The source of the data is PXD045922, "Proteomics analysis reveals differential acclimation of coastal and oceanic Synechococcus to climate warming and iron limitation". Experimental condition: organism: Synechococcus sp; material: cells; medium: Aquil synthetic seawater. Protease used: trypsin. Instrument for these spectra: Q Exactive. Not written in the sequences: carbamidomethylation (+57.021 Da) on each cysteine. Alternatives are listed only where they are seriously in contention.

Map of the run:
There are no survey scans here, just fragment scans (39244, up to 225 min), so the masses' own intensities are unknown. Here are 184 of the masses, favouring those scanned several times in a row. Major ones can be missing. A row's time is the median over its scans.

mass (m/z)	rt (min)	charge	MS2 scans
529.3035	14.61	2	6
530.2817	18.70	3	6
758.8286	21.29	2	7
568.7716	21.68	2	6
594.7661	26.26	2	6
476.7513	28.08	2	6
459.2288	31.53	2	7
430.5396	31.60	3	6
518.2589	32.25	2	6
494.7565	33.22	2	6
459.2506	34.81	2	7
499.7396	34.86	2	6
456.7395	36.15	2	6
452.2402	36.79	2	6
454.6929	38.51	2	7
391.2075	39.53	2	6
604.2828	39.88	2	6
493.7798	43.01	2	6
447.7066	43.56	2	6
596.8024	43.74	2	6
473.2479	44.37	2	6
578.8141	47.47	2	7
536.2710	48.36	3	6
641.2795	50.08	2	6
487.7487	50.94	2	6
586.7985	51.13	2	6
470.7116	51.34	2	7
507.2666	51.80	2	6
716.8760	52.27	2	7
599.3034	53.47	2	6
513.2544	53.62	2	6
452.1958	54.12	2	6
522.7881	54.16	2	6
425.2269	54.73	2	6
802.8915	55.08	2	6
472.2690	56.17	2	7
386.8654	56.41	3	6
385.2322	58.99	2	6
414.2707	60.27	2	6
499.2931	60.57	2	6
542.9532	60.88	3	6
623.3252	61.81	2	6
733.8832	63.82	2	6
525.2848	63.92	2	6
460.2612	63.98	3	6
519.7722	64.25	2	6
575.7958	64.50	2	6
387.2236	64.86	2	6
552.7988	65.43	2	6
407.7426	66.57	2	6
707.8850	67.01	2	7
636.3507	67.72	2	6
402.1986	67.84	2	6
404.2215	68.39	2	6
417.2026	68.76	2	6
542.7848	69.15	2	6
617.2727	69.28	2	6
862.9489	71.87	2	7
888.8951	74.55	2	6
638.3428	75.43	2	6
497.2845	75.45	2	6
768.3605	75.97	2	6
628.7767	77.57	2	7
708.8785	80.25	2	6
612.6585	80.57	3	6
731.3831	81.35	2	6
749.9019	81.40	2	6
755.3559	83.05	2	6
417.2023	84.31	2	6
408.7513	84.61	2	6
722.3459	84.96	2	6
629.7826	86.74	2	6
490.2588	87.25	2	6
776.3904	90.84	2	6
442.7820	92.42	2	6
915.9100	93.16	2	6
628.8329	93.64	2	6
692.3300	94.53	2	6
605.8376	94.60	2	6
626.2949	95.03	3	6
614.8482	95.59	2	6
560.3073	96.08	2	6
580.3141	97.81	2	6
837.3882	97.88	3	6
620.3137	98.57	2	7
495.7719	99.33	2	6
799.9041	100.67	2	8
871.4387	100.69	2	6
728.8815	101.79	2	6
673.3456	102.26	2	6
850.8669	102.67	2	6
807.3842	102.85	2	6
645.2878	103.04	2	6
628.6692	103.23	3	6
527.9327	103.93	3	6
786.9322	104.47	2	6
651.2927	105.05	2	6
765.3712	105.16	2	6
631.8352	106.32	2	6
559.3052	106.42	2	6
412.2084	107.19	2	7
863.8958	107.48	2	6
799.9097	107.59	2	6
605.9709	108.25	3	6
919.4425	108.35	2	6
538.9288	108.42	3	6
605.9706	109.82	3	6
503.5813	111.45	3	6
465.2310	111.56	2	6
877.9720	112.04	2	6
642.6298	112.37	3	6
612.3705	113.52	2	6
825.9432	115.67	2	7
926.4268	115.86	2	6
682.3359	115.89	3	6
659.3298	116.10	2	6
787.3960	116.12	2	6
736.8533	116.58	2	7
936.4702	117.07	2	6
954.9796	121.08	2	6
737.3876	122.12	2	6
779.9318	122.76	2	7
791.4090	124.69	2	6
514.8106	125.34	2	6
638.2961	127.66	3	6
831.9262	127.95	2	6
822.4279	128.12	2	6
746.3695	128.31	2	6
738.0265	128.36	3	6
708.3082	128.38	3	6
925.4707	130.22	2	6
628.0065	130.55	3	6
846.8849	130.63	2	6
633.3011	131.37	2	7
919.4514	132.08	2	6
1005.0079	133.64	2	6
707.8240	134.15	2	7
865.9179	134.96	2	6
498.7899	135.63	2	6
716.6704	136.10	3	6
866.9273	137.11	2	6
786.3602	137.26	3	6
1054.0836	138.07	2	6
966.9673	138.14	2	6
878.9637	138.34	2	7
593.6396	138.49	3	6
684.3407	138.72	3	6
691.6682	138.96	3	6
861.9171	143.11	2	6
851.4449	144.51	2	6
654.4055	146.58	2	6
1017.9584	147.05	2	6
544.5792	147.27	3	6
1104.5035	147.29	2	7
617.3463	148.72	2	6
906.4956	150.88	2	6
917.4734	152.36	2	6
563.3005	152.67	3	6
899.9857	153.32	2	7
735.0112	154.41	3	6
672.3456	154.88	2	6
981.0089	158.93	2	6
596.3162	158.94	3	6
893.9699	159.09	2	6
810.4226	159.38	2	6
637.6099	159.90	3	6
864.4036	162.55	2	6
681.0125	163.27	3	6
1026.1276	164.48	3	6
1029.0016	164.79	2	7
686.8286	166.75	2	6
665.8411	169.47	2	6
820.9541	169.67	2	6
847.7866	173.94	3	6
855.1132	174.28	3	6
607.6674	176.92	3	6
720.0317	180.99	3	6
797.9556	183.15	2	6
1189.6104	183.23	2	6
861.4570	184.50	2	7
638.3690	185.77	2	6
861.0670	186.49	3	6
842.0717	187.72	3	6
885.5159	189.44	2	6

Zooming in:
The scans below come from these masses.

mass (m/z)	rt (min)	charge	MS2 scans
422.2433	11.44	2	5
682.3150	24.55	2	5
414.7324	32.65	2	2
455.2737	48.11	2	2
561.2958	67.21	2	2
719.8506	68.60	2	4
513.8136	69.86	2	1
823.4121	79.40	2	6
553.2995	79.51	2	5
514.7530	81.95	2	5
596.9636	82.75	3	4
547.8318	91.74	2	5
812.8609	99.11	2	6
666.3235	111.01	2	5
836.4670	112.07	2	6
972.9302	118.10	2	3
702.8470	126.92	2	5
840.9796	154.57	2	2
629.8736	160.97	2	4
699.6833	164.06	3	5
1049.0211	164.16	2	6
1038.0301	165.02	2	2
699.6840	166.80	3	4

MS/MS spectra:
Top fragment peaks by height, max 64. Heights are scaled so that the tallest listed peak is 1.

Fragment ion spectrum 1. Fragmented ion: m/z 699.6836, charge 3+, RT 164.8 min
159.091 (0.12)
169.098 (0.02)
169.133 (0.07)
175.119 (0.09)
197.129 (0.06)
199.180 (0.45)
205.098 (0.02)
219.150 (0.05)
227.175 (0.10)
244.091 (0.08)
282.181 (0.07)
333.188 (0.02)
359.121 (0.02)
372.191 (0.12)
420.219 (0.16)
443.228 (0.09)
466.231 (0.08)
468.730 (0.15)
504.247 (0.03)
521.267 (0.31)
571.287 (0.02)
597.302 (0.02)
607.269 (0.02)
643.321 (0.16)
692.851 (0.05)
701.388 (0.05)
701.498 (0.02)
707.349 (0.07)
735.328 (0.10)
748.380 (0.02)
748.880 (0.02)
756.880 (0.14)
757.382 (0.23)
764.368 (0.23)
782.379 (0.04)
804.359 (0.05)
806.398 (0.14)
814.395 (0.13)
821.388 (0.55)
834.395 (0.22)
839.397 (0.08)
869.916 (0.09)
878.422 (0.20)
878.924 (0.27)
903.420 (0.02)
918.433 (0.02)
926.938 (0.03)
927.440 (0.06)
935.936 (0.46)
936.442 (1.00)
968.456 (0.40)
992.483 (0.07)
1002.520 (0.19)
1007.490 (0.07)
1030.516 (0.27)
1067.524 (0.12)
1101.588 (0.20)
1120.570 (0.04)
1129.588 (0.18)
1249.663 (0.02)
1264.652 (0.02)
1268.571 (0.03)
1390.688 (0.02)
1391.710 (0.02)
Fragment annotation: [(175.12, "y1 +R"), (333.19, "y3 +AS"), (420.22, "y4 +S"), (521.27, "y5 +T"), (707.35, "y6 +W"), (764.37, "y7 +G"), (821.39, "y8 +G"), (968.46, "y9 +F"), (1067.52, "y10 +V"), (814.40, "y15^2"), (878.42, "y16^2 +Q"), (935.94, "y17^2 +D"), (992.48, "y18^2 +I"), (227.18, "b2 +LI"), (607.27, "b5 +DQD(+21.98)"), (735.33, "b6 +Q"), (834.40, "b7 +V"), (1030.52, "b9 +PV"), (1129.59, "b10 +V"), (1390.69, "b13 +FGG"), (804.36, "y8-17"), (869.92, "y16-17^2"), (926.94, "y17-18^2"), (199.18, "a2"), (806.40, "a7"), (1002.52, "a9"), (1101.59, "a10"), (169.13, "int(VP-28)"), (197.13, "int(VP)"), (205.10, "int(FG)"), (244.09, "int(DQ)"), (159.09, "Imm-W"), (878.92, "y16^2 isotope"), (936.44, "y17^2 isotope")]
Assignment: LIDQDQVPVVFGGWTSASR and a sodium ion in place of a proton (+21.982 Da), position not fixed by the fragments
P(correct): 90%

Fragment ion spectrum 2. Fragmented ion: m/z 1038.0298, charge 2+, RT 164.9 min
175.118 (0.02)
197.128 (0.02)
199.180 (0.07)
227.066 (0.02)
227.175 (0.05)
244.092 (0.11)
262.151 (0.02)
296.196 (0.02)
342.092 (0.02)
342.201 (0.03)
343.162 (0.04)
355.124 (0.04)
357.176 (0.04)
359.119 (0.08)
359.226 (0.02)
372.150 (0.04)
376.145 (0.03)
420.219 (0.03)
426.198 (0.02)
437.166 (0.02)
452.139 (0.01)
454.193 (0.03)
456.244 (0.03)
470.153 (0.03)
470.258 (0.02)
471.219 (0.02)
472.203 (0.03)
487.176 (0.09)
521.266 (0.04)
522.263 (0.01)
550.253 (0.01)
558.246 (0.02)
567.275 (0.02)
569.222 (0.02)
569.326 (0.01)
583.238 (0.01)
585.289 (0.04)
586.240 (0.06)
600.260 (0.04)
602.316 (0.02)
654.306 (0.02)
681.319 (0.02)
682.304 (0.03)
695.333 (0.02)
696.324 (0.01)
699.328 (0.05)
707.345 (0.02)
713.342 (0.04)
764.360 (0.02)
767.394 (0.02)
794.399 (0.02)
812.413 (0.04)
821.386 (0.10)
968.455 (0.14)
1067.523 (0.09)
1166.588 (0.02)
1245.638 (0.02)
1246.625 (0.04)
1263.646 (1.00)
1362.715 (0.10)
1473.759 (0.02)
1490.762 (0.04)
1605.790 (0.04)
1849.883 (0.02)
Compared with scan 1, the neutral mass is about 21.98 Da lighter. Shared peaks include that scan's y1, y4, y5, y6, y7, y8, y9 and y10. Shifted by that mass: that scan's b5 to 585.29, b6 to 713.34, b7 to 812.41.
Fragment annotation: [(175.12, "y1 +R"), (262.15, "y2 +S"), (420.22, "y4 +SA"), (521.27, "y5 +T"), (707.35, "y6 +W"), (764.36, "y7 +G"), (821.39, "y8 +G"), (968.46, "y9 +F"), (1067.52, "y10 +V"), (1166.59, "y11 +V"), (1263.65, "y12 +P"), (1362.72, "y13 +V"), (1490.76, "y14 +Q"), (1605.79, "y15 +D"), (227.18, "b2 +LI"), (342.20, "b3 +D"), (470.26, "b4 +Q"), (585.29, "b5 +D"), (713.34, "b6 +Q"), (812.41, "b7 +V"), (1245.64, "y12-18"), (1246.63, "y12-17"), (1473.76, "y14-17"), (567.28, "b5-18"), (695.33, "b6-18"), (696.32, "b6-17"), (794.40, "b7-18"), (199.18, "a2"), (197.13, "int(VP)"), (244.09, "int(DQ)"), (296.20, "int(VPV)"), (343.16, "int(DQV)"), (357.18, "int(IDQ)"), (359.12, "int(DQD)"), (372.15, "int(QDQ)"), (471.22, "int(QDQV)"), (472.20, "int(IDQD)"), (487.18, "int(DQDQ)")]
Assignment: LIDQDQVPVVFGGWTSASR
P(correct): 99%

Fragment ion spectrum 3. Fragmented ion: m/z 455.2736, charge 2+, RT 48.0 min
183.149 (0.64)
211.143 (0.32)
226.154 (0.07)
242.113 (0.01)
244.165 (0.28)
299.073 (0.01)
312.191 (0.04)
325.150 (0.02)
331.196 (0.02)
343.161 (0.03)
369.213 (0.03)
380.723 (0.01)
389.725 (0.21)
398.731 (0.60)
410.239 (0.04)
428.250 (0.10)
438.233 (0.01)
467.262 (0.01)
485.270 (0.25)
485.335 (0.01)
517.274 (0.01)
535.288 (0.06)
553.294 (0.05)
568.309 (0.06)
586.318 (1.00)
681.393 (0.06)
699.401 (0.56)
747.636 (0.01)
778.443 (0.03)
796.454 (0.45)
Fragment annotation: [(244.17, "y2 +PK"), (331.20, "y3 +S"), (428.25, "y4 +P"), (485.27, "y5 +G"), (586.32, "y6 +T"), (699.40, "y7 +L"), (796.45, "y8 +P"), (398.73, "y8^2"), (211.14, "b2 +IP"), (226.15, "y2-18"), (410.24, "y4-18"), (467.26, "y5-18"), (568.31, "y6-18"), (681.39, "y7-18"), (778.44, "y8-18"), (389.73, "y8-18^2"), (183.15, "a2"), (242.11, "int(GPS)"), (312.19, "int(PLT)"), (343.16, "int(TGPS)"), (369.21, "int(PLTG)"), (553.29, "int(PLTGPS)")]
Assignment: IPLTGPSPK
P(correct): 99%

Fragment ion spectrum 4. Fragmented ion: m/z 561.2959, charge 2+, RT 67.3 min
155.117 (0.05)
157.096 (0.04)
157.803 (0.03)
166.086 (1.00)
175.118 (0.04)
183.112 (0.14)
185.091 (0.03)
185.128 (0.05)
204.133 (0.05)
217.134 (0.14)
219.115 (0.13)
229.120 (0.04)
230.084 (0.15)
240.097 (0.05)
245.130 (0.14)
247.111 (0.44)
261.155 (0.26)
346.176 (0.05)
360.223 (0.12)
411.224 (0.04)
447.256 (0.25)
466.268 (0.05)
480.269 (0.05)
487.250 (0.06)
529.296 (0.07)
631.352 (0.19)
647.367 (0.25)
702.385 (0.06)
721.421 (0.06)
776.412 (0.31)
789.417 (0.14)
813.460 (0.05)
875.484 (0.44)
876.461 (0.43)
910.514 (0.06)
Fragment annotation: [(204.13, "y2 +GK"), (261.16, "y3 +G"), (360.22, "y4 +V"), (447.26, "y5 +S"), (647.37, "y7 +SI"), (776.41, "y8 +E"), (875.48, "y9 +V"), (247.11, "b2 +VM(+15.99)"), (346.18, "b3 +V"), (183.11, "b2-64"), (411.22, "b4-64"), (219.12, "a2"), (529.30, "p-64^2"), (157.10, "int(VG)")]
Assignment: VM(+15.99)VESISVGGK
P(correct): 99%

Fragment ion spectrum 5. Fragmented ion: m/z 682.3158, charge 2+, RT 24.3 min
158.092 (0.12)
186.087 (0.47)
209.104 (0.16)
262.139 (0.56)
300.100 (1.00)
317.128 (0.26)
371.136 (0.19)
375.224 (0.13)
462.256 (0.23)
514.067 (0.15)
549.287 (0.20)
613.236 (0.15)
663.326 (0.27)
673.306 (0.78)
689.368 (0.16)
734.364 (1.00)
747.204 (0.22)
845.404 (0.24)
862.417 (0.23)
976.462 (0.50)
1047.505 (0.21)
Fragment annotation: [(262.14, "y2 +DK"), (375.22, "y3 +I"), (462.26, "y4 +S"), (549.29, "y5 +S"), (663.33, "y6 +N"), (734.36, "y7 +A"), (862.42, "y8 +Q"), (976.46, "y9 +N"), (1047.51, "y10 +A"), (186.09, "b2 +QG"), (317.13, "b3 +M"), (845.40, "y8-17"), (300.10, "b3-17"), (371.14, "b4-17"), (613.24, "b6-17"), (158.09, "a2"), (673.31, "p-18^2")]
Assignment: QGMANQANSSIDK
P(correct): 99%

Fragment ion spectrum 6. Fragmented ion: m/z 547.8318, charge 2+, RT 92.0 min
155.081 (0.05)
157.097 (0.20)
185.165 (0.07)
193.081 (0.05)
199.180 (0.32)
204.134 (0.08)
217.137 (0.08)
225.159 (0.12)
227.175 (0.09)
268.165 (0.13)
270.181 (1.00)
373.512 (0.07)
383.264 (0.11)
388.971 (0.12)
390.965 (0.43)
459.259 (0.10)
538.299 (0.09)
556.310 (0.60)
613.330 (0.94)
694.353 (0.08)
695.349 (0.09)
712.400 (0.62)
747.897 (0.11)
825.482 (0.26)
Fragment annotation: [(204.13, "y2 +GK"), (459.26, "y5 +PGT"), (556.31, "y6 +P"), (613.33, "y7 +G"), (712.40, "y8 +V"), (825.48, "y9 +L"), (157.10, "b2 +GV"), (270.18, "b3 +L"), (383.26, "b4 +L"), (538.30, "y6-18"), (155.08, "int(GP)"), (199.18, "int(LL-28)"), (227.18, "int(LL)")]
Assignment: GVLLVGPPGTGK
P(correct): 99%

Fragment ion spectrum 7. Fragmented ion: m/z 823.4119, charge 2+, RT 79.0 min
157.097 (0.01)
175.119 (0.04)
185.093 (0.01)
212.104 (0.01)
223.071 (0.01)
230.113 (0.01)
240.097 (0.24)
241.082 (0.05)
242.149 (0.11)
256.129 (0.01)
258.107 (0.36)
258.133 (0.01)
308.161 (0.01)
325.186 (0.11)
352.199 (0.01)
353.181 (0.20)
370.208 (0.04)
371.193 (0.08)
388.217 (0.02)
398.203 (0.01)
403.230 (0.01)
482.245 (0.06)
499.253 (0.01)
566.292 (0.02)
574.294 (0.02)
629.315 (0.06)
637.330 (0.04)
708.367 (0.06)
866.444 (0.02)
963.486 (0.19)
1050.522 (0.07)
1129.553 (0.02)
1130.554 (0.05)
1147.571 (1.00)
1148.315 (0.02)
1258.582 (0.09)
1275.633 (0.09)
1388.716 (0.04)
Fragment annotation: nothing assigned
Assignment: no confident match

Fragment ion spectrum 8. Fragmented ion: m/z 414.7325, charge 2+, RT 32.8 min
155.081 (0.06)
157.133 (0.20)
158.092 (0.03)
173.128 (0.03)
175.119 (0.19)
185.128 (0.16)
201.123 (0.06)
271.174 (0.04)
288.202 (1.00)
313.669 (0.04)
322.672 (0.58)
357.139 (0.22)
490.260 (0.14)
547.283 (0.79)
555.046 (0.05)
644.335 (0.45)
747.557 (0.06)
Fragment annotation: [(175.12, "y1 +R"), (288.20, "y2 +L"), (490.26, "y4 +SD"), (547.28, "y5 +G"), (644.34, "y6 +P"), (322.67, "y6^2"), (185.13, "b2 +LA"), (158.09, "y1-17"), (271.17, "y2-17"), (313.67, "y6-18^2"), (157.13, "a2"), (155.08, "int(PG)"), (357.14, "int(PGSD)")]
Assignment: LAPGSDLR
P(correct): 99%

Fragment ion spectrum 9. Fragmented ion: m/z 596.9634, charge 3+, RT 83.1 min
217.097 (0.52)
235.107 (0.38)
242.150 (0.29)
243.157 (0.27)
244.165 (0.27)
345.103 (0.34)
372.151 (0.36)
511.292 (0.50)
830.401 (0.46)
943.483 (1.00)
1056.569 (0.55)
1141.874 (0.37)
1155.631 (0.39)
Fragment annotation: [(244.17, "y2 +PK"), (830.40, "y7"), (943.48, "y8 +I"), (1056.57, "y9 +I"), (1155.63, "y10 +V"), (235.11, "a2"), (242.15, "int(AAV)"), (345.10, "int(DDN)"), (372.15, "int(DNAA)")]
Assignment: FDDNAAVIINDDKNPK
P(correct): 90%

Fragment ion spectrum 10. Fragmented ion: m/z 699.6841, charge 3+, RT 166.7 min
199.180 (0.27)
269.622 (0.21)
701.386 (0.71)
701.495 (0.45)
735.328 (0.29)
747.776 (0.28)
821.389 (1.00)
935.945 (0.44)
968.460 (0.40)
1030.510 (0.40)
Fragment annotation: [(821.39, "y8"), (968.46, "y9 +F"), (935.95, "y17^2"), (735.33, "b6"), (1030.51, "b9 +VPV"), (199.18, "a2")]
Assignment: LIDQDQVPVVFGGWTSASR with a sodium ion in place of a proton (+21.982 Da); the site is not settled
P(correct): 40%

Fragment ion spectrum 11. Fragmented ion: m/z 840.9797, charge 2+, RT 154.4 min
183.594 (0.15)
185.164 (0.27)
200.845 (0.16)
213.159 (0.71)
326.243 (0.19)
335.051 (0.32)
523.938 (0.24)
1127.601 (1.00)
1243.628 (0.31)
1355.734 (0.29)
Fragment annotation: [(1127.60, "y10"), (1355.73, "y12 +ID"), (213.16, "b2 +LV"), (326.24, "b3 +L"), (185.16, "a2")]
Assignment: LVLIDPSTLNTLPER
P(correct): 60%

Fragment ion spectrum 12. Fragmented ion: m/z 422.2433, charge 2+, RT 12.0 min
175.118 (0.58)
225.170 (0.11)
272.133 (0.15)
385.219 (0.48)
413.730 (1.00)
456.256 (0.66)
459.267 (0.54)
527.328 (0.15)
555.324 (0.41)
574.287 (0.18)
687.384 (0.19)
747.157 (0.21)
Fragment annotation: [(175.12, "y1 +R"), (459.27, "y4 +AVN"), (687.38, "y6 +LD"), (385.22, "b3 +RLD"), (456.26, "b4 +A"), (555.32, "b5 +V"), (272.13, "y2-17"), (527.33, "a5"), (413.73, "p-17^2")]
Assignment: RLDAVNR
P(correct): 99%

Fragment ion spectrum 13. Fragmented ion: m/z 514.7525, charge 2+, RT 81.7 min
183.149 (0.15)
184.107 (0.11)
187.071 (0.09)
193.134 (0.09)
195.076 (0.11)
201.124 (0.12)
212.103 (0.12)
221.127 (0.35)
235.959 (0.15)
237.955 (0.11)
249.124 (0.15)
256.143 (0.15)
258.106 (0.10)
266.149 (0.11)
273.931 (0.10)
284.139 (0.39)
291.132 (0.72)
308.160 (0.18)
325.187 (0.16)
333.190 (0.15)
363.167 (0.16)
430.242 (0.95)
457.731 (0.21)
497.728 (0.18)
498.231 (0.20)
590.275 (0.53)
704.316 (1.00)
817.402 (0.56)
Fragment annotation: [(333.19, "y2 +WK"), (430.24, "y3 +P"), (590.28, "y4 +C"), (704.32, "y5 +N"), (817.40, "y6 +L"), (457.73, "y7^2 +P"), (212.10, "b2 +NP"), (325.19, "b3 +L"), (195.08, "b2-17"), (308.16, "b3-17"), (184.11, "a2"), (256.14, "int(PW-28)"), (284.14, "int(PW)")]
Assignment: NPLNCPWK
P(correct): 99%

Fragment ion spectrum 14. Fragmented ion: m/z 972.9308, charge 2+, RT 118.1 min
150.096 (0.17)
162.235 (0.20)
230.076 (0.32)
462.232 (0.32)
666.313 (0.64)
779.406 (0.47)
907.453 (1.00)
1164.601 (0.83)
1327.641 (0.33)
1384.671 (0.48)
Fragment annotation: [(462.23, "y4"), (666.31, "y6 +GF"), (779.41, "y7 +I"), (907.45, "y8 +Q"), (1164.60, "y11 +SAV"), (1327.64, "y12 +Y"), (1384.67, "y13 +G"), (230.08, "b2 +ND")]
Assignment: NDDTDGYSAVQIGFGETR
P(correct): 90%

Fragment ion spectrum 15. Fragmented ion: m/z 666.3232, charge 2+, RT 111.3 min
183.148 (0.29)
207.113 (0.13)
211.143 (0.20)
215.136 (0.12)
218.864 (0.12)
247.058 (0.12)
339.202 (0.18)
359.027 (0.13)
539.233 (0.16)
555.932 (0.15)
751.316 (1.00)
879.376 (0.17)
Fragment annotation: [(539.23, "y4"), (751.32, "y6 +PD"), (879.38, "y7 +Q"), (215.14, "a2"), (183.15, "int(LP-28)"), (211.14, "int(LP)"), (339.20, "int(PIQ)")]
Assignment: ELPIQPDFCGR
P(correct): 90%

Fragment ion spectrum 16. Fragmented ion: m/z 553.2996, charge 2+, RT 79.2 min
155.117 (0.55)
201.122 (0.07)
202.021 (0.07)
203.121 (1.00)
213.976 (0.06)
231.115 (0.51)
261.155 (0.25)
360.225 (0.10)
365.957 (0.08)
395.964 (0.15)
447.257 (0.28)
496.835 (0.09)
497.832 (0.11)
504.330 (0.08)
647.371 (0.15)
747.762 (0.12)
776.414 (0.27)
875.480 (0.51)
Compared with scan 4, the neutral mass is about 15.99 Da lighter. The peaks in common include scan 4's y3, y4, y5, y7, y8 and y9. Shifted by that mass: that scan's b2 to 231.12.
Fragment annotation: [(261.16, "y3 +GGK"), (360.23, "y4 +V"), (447.26, "y5 +S"), (647.37, "y7 +SI"), (776.41, "y8 +E"), (875.48, "y9 +V"), (231.12, "b2 +VM"), (203.12, "a2"), (201.12, "int(SI)")]
Assignment: VMVESISVGGK
P(correct): 99%

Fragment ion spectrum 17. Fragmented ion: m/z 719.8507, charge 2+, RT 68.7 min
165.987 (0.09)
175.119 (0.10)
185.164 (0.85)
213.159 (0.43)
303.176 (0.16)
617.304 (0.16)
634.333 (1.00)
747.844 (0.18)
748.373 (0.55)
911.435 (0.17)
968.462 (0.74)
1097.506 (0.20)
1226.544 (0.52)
Fragment annotation: [(175.12, "y1 +R"), (303.18, "y3 +GA"), (634.33, "y6 +PAY"), (748.37, "y7 +N"), (911.44, "y8 +Y"), (968.46, "y9 +G"), (1097.51, "y10 +E"), (1226.54, "y11 +E"), (213.16, "b2 +LV"), (617.30, "y6-17"), (185.16, "a2")]
Assignment: LVEEGYNPAYGAR
P(correct): 99%

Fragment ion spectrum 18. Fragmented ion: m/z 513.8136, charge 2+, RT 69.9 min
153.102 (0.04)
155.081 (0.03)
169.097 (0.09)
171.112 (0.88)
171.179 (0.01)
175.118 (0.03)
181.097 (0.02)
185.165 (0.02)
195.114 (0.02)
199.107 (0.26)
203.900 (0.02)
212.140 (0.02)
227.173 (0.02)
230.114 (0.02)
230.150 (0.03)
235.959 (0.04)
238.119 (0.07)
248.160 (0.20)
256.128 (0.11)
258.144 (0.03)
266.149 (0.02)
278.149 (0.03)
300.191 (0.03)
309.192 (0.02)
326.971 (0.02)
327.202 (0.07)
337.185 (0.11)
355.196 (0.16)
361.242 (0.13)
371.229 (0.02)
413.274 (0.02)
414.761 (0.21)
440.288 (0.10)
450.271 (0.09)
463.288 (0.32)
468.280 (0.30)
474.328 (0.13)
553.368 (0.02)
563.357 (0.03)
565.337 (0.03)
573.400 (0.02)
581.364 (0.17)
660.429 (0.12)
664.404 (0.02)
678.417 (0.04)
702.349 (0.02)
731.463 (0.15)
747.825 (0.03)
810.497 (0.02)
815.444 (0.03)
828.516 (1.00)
Fragment annotation: [(248.16, "y2 +TK"), (361.24, "y3 +I"), (474.33, "y4 +L"), (573.40, "y5 +V"), (660.43, "y6 +S"), (731.46, "y7 +A"), (828.52, "y8 +P"), (414.76, "y8^2"), (463.29, "y9^2 +P"), (199.11, "b2 +TP"), (230.15, "y2-18"), (181.10, "b2-18"), (278.15, "b3-18"), (171.11, "a2"), (169.10, "int(PA)"), (195.11, "int(PP)"), (227.17, "int(LI)"), (238.12, "int(PAS-18)"), (256.13, "int(PAS)"), (258.14, "int(ASV)"), (266.15, "int(PPA)"), (300.19, "int(SVL)"), (355.20, "int(PASV)"), (371.23, "int(ASVL)"), (413.27, "int(SVLI)"), (468.28, "int(PASVL)"), (565.34, "int(PPASVL)"), (581.36, "int(PASVLI)")]
Assignment: TPPASVLITK
P(correct): 99%

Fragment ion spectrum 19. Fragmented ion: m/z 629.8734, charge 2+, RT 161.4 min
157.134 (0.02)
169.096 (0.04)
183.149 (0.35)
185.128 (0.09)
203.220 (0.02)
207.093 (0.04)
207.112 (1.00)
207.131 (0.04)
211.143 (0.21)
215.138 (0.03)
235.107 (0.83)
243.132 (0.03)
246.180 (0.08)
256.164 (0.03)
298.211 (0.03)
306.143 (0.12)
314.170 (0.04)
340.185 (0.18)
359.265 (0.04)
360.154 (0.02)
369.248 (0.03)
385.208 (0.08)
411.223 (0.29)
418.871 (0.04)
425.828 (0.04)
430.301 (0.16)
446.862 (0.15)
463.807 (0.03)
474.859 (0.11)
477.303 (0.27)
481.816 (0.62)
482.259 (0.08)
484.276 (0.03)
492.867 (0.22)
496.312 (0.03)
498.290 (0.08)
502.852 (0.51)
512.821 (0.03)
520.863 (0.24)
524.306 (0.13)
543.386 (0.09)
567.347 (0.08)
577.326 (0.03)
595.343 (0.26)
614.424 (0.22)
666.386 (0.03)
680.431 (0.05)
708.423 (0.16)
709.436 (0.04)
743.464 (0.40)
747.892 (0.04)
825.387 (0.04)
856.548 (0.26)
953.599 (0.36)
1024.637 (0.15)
Fragment annotation: [(246.18, "y2 +VK"), (359.27, "y3 +L"), (430.30, "y4 +A"), (543.39, "y5 +I"), (614.42, "y6 +A"), (743.46, "y7 +E"), (856.55, "y8 +L"), (953.60, "y9 +P"), (477.30, "y9^2"), (1024.64, "y10 +A"), (512.82, "y10^2"), (235.11, "b2 +AY"), (306.14, "b3 +A"), (207.11, "a2"), (157.13, "int(AI-28)"), (169.10, "int(AP)"), (183.15, "int(PL-28)"), (185.13, "int(AI)"), (211.14, "int(PL)"), (215.14, "int(LE-28)"), (243.13, "int(LE)"), (256.16, "int(AIA)"), (298.21, "int(IAL)"), (314.17, "int(LEA)"), (340.19, "int(PLE)"), (369.25, "int(AIAL)"), (385.21, "int(EAIA)"), (411.22, "int(APLE)"), (524.31, "int(PLEAI)"), (595.34, "int(PLEAIA)")]
Assignment: AYAPLEAIALVK
P(correct): 99%

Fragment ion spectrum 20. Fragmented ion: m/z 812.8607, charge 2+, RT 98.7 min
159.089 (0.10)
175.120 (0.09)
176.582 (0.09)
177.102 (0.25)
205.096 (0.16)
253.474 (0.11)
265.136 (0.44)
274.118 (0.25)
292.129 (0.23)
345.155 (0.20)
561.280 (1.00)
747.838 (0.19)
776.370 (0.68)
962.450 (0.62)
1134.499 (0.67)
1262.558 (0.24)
Fragment annotation: [(175.12, "y1 +R"), (561.28, "y5"), (776.37, "y7 +SQ"), (962.45, "y8 +W"), (1134.50, "y10 +GD"), (1262.56, "y11 +Q"), (205.10, "b2 +GF"), (292.13, "b3 +S"), (274.12, "b3-18"), (345.16, "b4-18"), (177.10, "a2"), (159.09, "Imm-W")]
Assignment: GFSAQGDWSQPASMR
P(correct): 99%

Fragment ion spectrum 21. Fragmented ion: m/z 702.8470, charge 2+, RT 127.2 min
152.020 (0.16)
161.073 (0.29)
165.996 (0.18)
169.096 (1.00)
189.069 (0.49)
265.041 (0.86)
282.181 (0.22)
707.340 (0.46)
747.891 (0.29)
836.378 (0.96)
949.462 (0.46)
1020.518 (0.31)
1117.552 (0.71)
Fragment annotation: [(707.34, "y7"), (836.38, "y8 +E"), (949.46, "y9 +I"), (1117.55, "y11 +PA"), (189.07, "b2 +GM"), (161.07, "a2"), (169.10, "int(PA)"), (282.18, "int(PAI)")]
Assignment: GMVPAIEAADAMTK
P(correct): 90%

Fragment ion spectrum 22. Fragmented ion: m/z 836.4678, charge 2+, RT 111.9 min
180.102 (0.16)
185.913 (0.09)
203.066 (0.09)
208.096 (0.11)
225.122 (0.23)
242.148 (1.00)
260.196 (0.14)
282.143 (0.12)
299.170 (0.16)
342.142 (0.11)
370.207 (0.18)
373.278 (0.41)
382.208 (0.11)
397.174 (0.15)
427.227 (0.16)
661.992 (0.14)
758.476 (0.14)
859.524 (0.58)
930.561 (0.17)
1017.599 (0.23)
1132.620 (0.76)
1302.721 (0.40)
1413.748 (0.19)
Fragment annotation: [(260.20, "y2 +IK"), (373.28, "y3 +L"), (758.48, "y7"), (859.52, "y8 +T"), (930.56, "y9 +A"), (1017.60, "y10 +S"), (1132.62, "y11 +D"), (1302.72, "y13 +GI"), (242.15, "b2 +LQ"), (370.21, "b3 +Q"), (427.23, "b4 +G"), (1413.75, "y14-17"), (225.12, "b2-17"), (203.07, "int(DS)"), (299.17, "int(QGI)")]
Assignment: LQQGIDSATANSILIK
P(correct): 99%

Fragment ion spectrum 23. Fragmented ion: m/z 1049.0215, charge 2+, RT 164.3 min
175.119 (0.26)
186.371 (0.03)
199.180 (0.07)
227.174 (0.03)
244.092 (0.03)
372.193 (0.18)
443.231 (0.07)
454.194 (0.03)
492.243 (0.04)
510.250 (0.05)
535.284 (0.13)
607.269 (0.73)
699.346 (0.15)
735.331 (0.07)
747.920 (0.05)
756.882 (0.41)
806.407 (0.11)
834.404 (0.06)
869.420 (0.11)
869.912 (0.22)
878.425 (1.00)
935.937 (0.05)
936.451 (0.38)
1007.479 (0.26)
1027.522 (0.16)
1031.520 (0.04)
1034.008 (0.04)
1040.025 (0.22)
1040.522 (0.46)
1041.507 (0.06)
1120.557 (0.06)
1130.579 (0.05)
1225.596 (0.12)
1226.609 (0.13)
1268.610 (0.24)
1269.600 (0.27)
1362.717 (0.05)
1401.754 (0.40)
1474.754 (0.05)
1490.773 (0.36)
Fragment annotation: [(175.12, "y1 +R"), (1362.72, "y13"), (1490.77, "y14 +Q"), (935.94, "y17^2 +D(+21.98)QD"), (227.17, "b2 +LI"), (492.24, "b4 +D(+21.98)Q"), (607.27, "b5 +D"), (735.33, "b6 +Q"), (834.40, "b7 +V"), (199.18, "a2"), (806.41, "a7"), (1040.03, "p-18^2"), (1040.52, "p-18^2 isotope")]
Assignment: LIDQDQVPVVFGGWTSASR, carrying a sodium ion in place of a proton (+21.982 Da) at an undetermined site
P(correct): 40%

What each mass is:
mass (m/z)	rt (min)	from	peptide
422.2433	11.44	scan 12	RLDAVNR
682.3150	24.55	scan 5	QGMANQANSSIDK
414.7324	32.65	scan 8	LAPGSDLR
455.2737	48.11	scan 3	IPLTGPSPK
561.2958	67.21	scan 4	VM(+15.99)VESISVGGK
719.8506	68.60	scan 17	LVEEGYNPAYGAR
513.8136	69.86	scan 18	TPPASVLITK
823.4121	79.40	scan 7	unknown
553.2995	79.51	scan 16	VMVESISVGGK
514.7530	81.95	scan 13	NPLNCPWK
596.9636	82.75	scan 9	FDDNAAVIINDDKNPK
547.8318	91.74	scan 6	GVLLVGPPGTGK
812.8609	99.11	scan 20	GFSAQGDWSQPASMR
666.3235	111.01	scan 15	ELPIQPDFCGR
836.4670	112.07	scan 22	LQQGIDSATANSILIK
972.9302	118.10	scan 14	NDDTDGYSAVQIGFGETR
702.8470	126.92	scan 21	GMVPAIEAADAMTK
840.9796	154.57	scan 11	LVLIDPSTLNTLPER (uncertain)
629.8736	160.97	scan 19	AYAPLEAIALVK
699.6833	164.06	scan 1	LIDQDQVPVVFGGWTSASR + a sodium ion in place of a proton (+21.982 Da) (site open)
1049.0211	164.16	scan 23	LIDQDQVPVVFGGWTSASR + a sodium ion in place of a proton (+21.982 Da) (site open) (only a guess)
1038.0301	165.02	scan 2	LIDQDQVPVVFGGWTSASR
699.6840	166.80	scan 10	LIDQDQVPVVFGGWTSASR with a sodium ion in place of a proton (+21.982 Da) (unlocalised) (only a guess)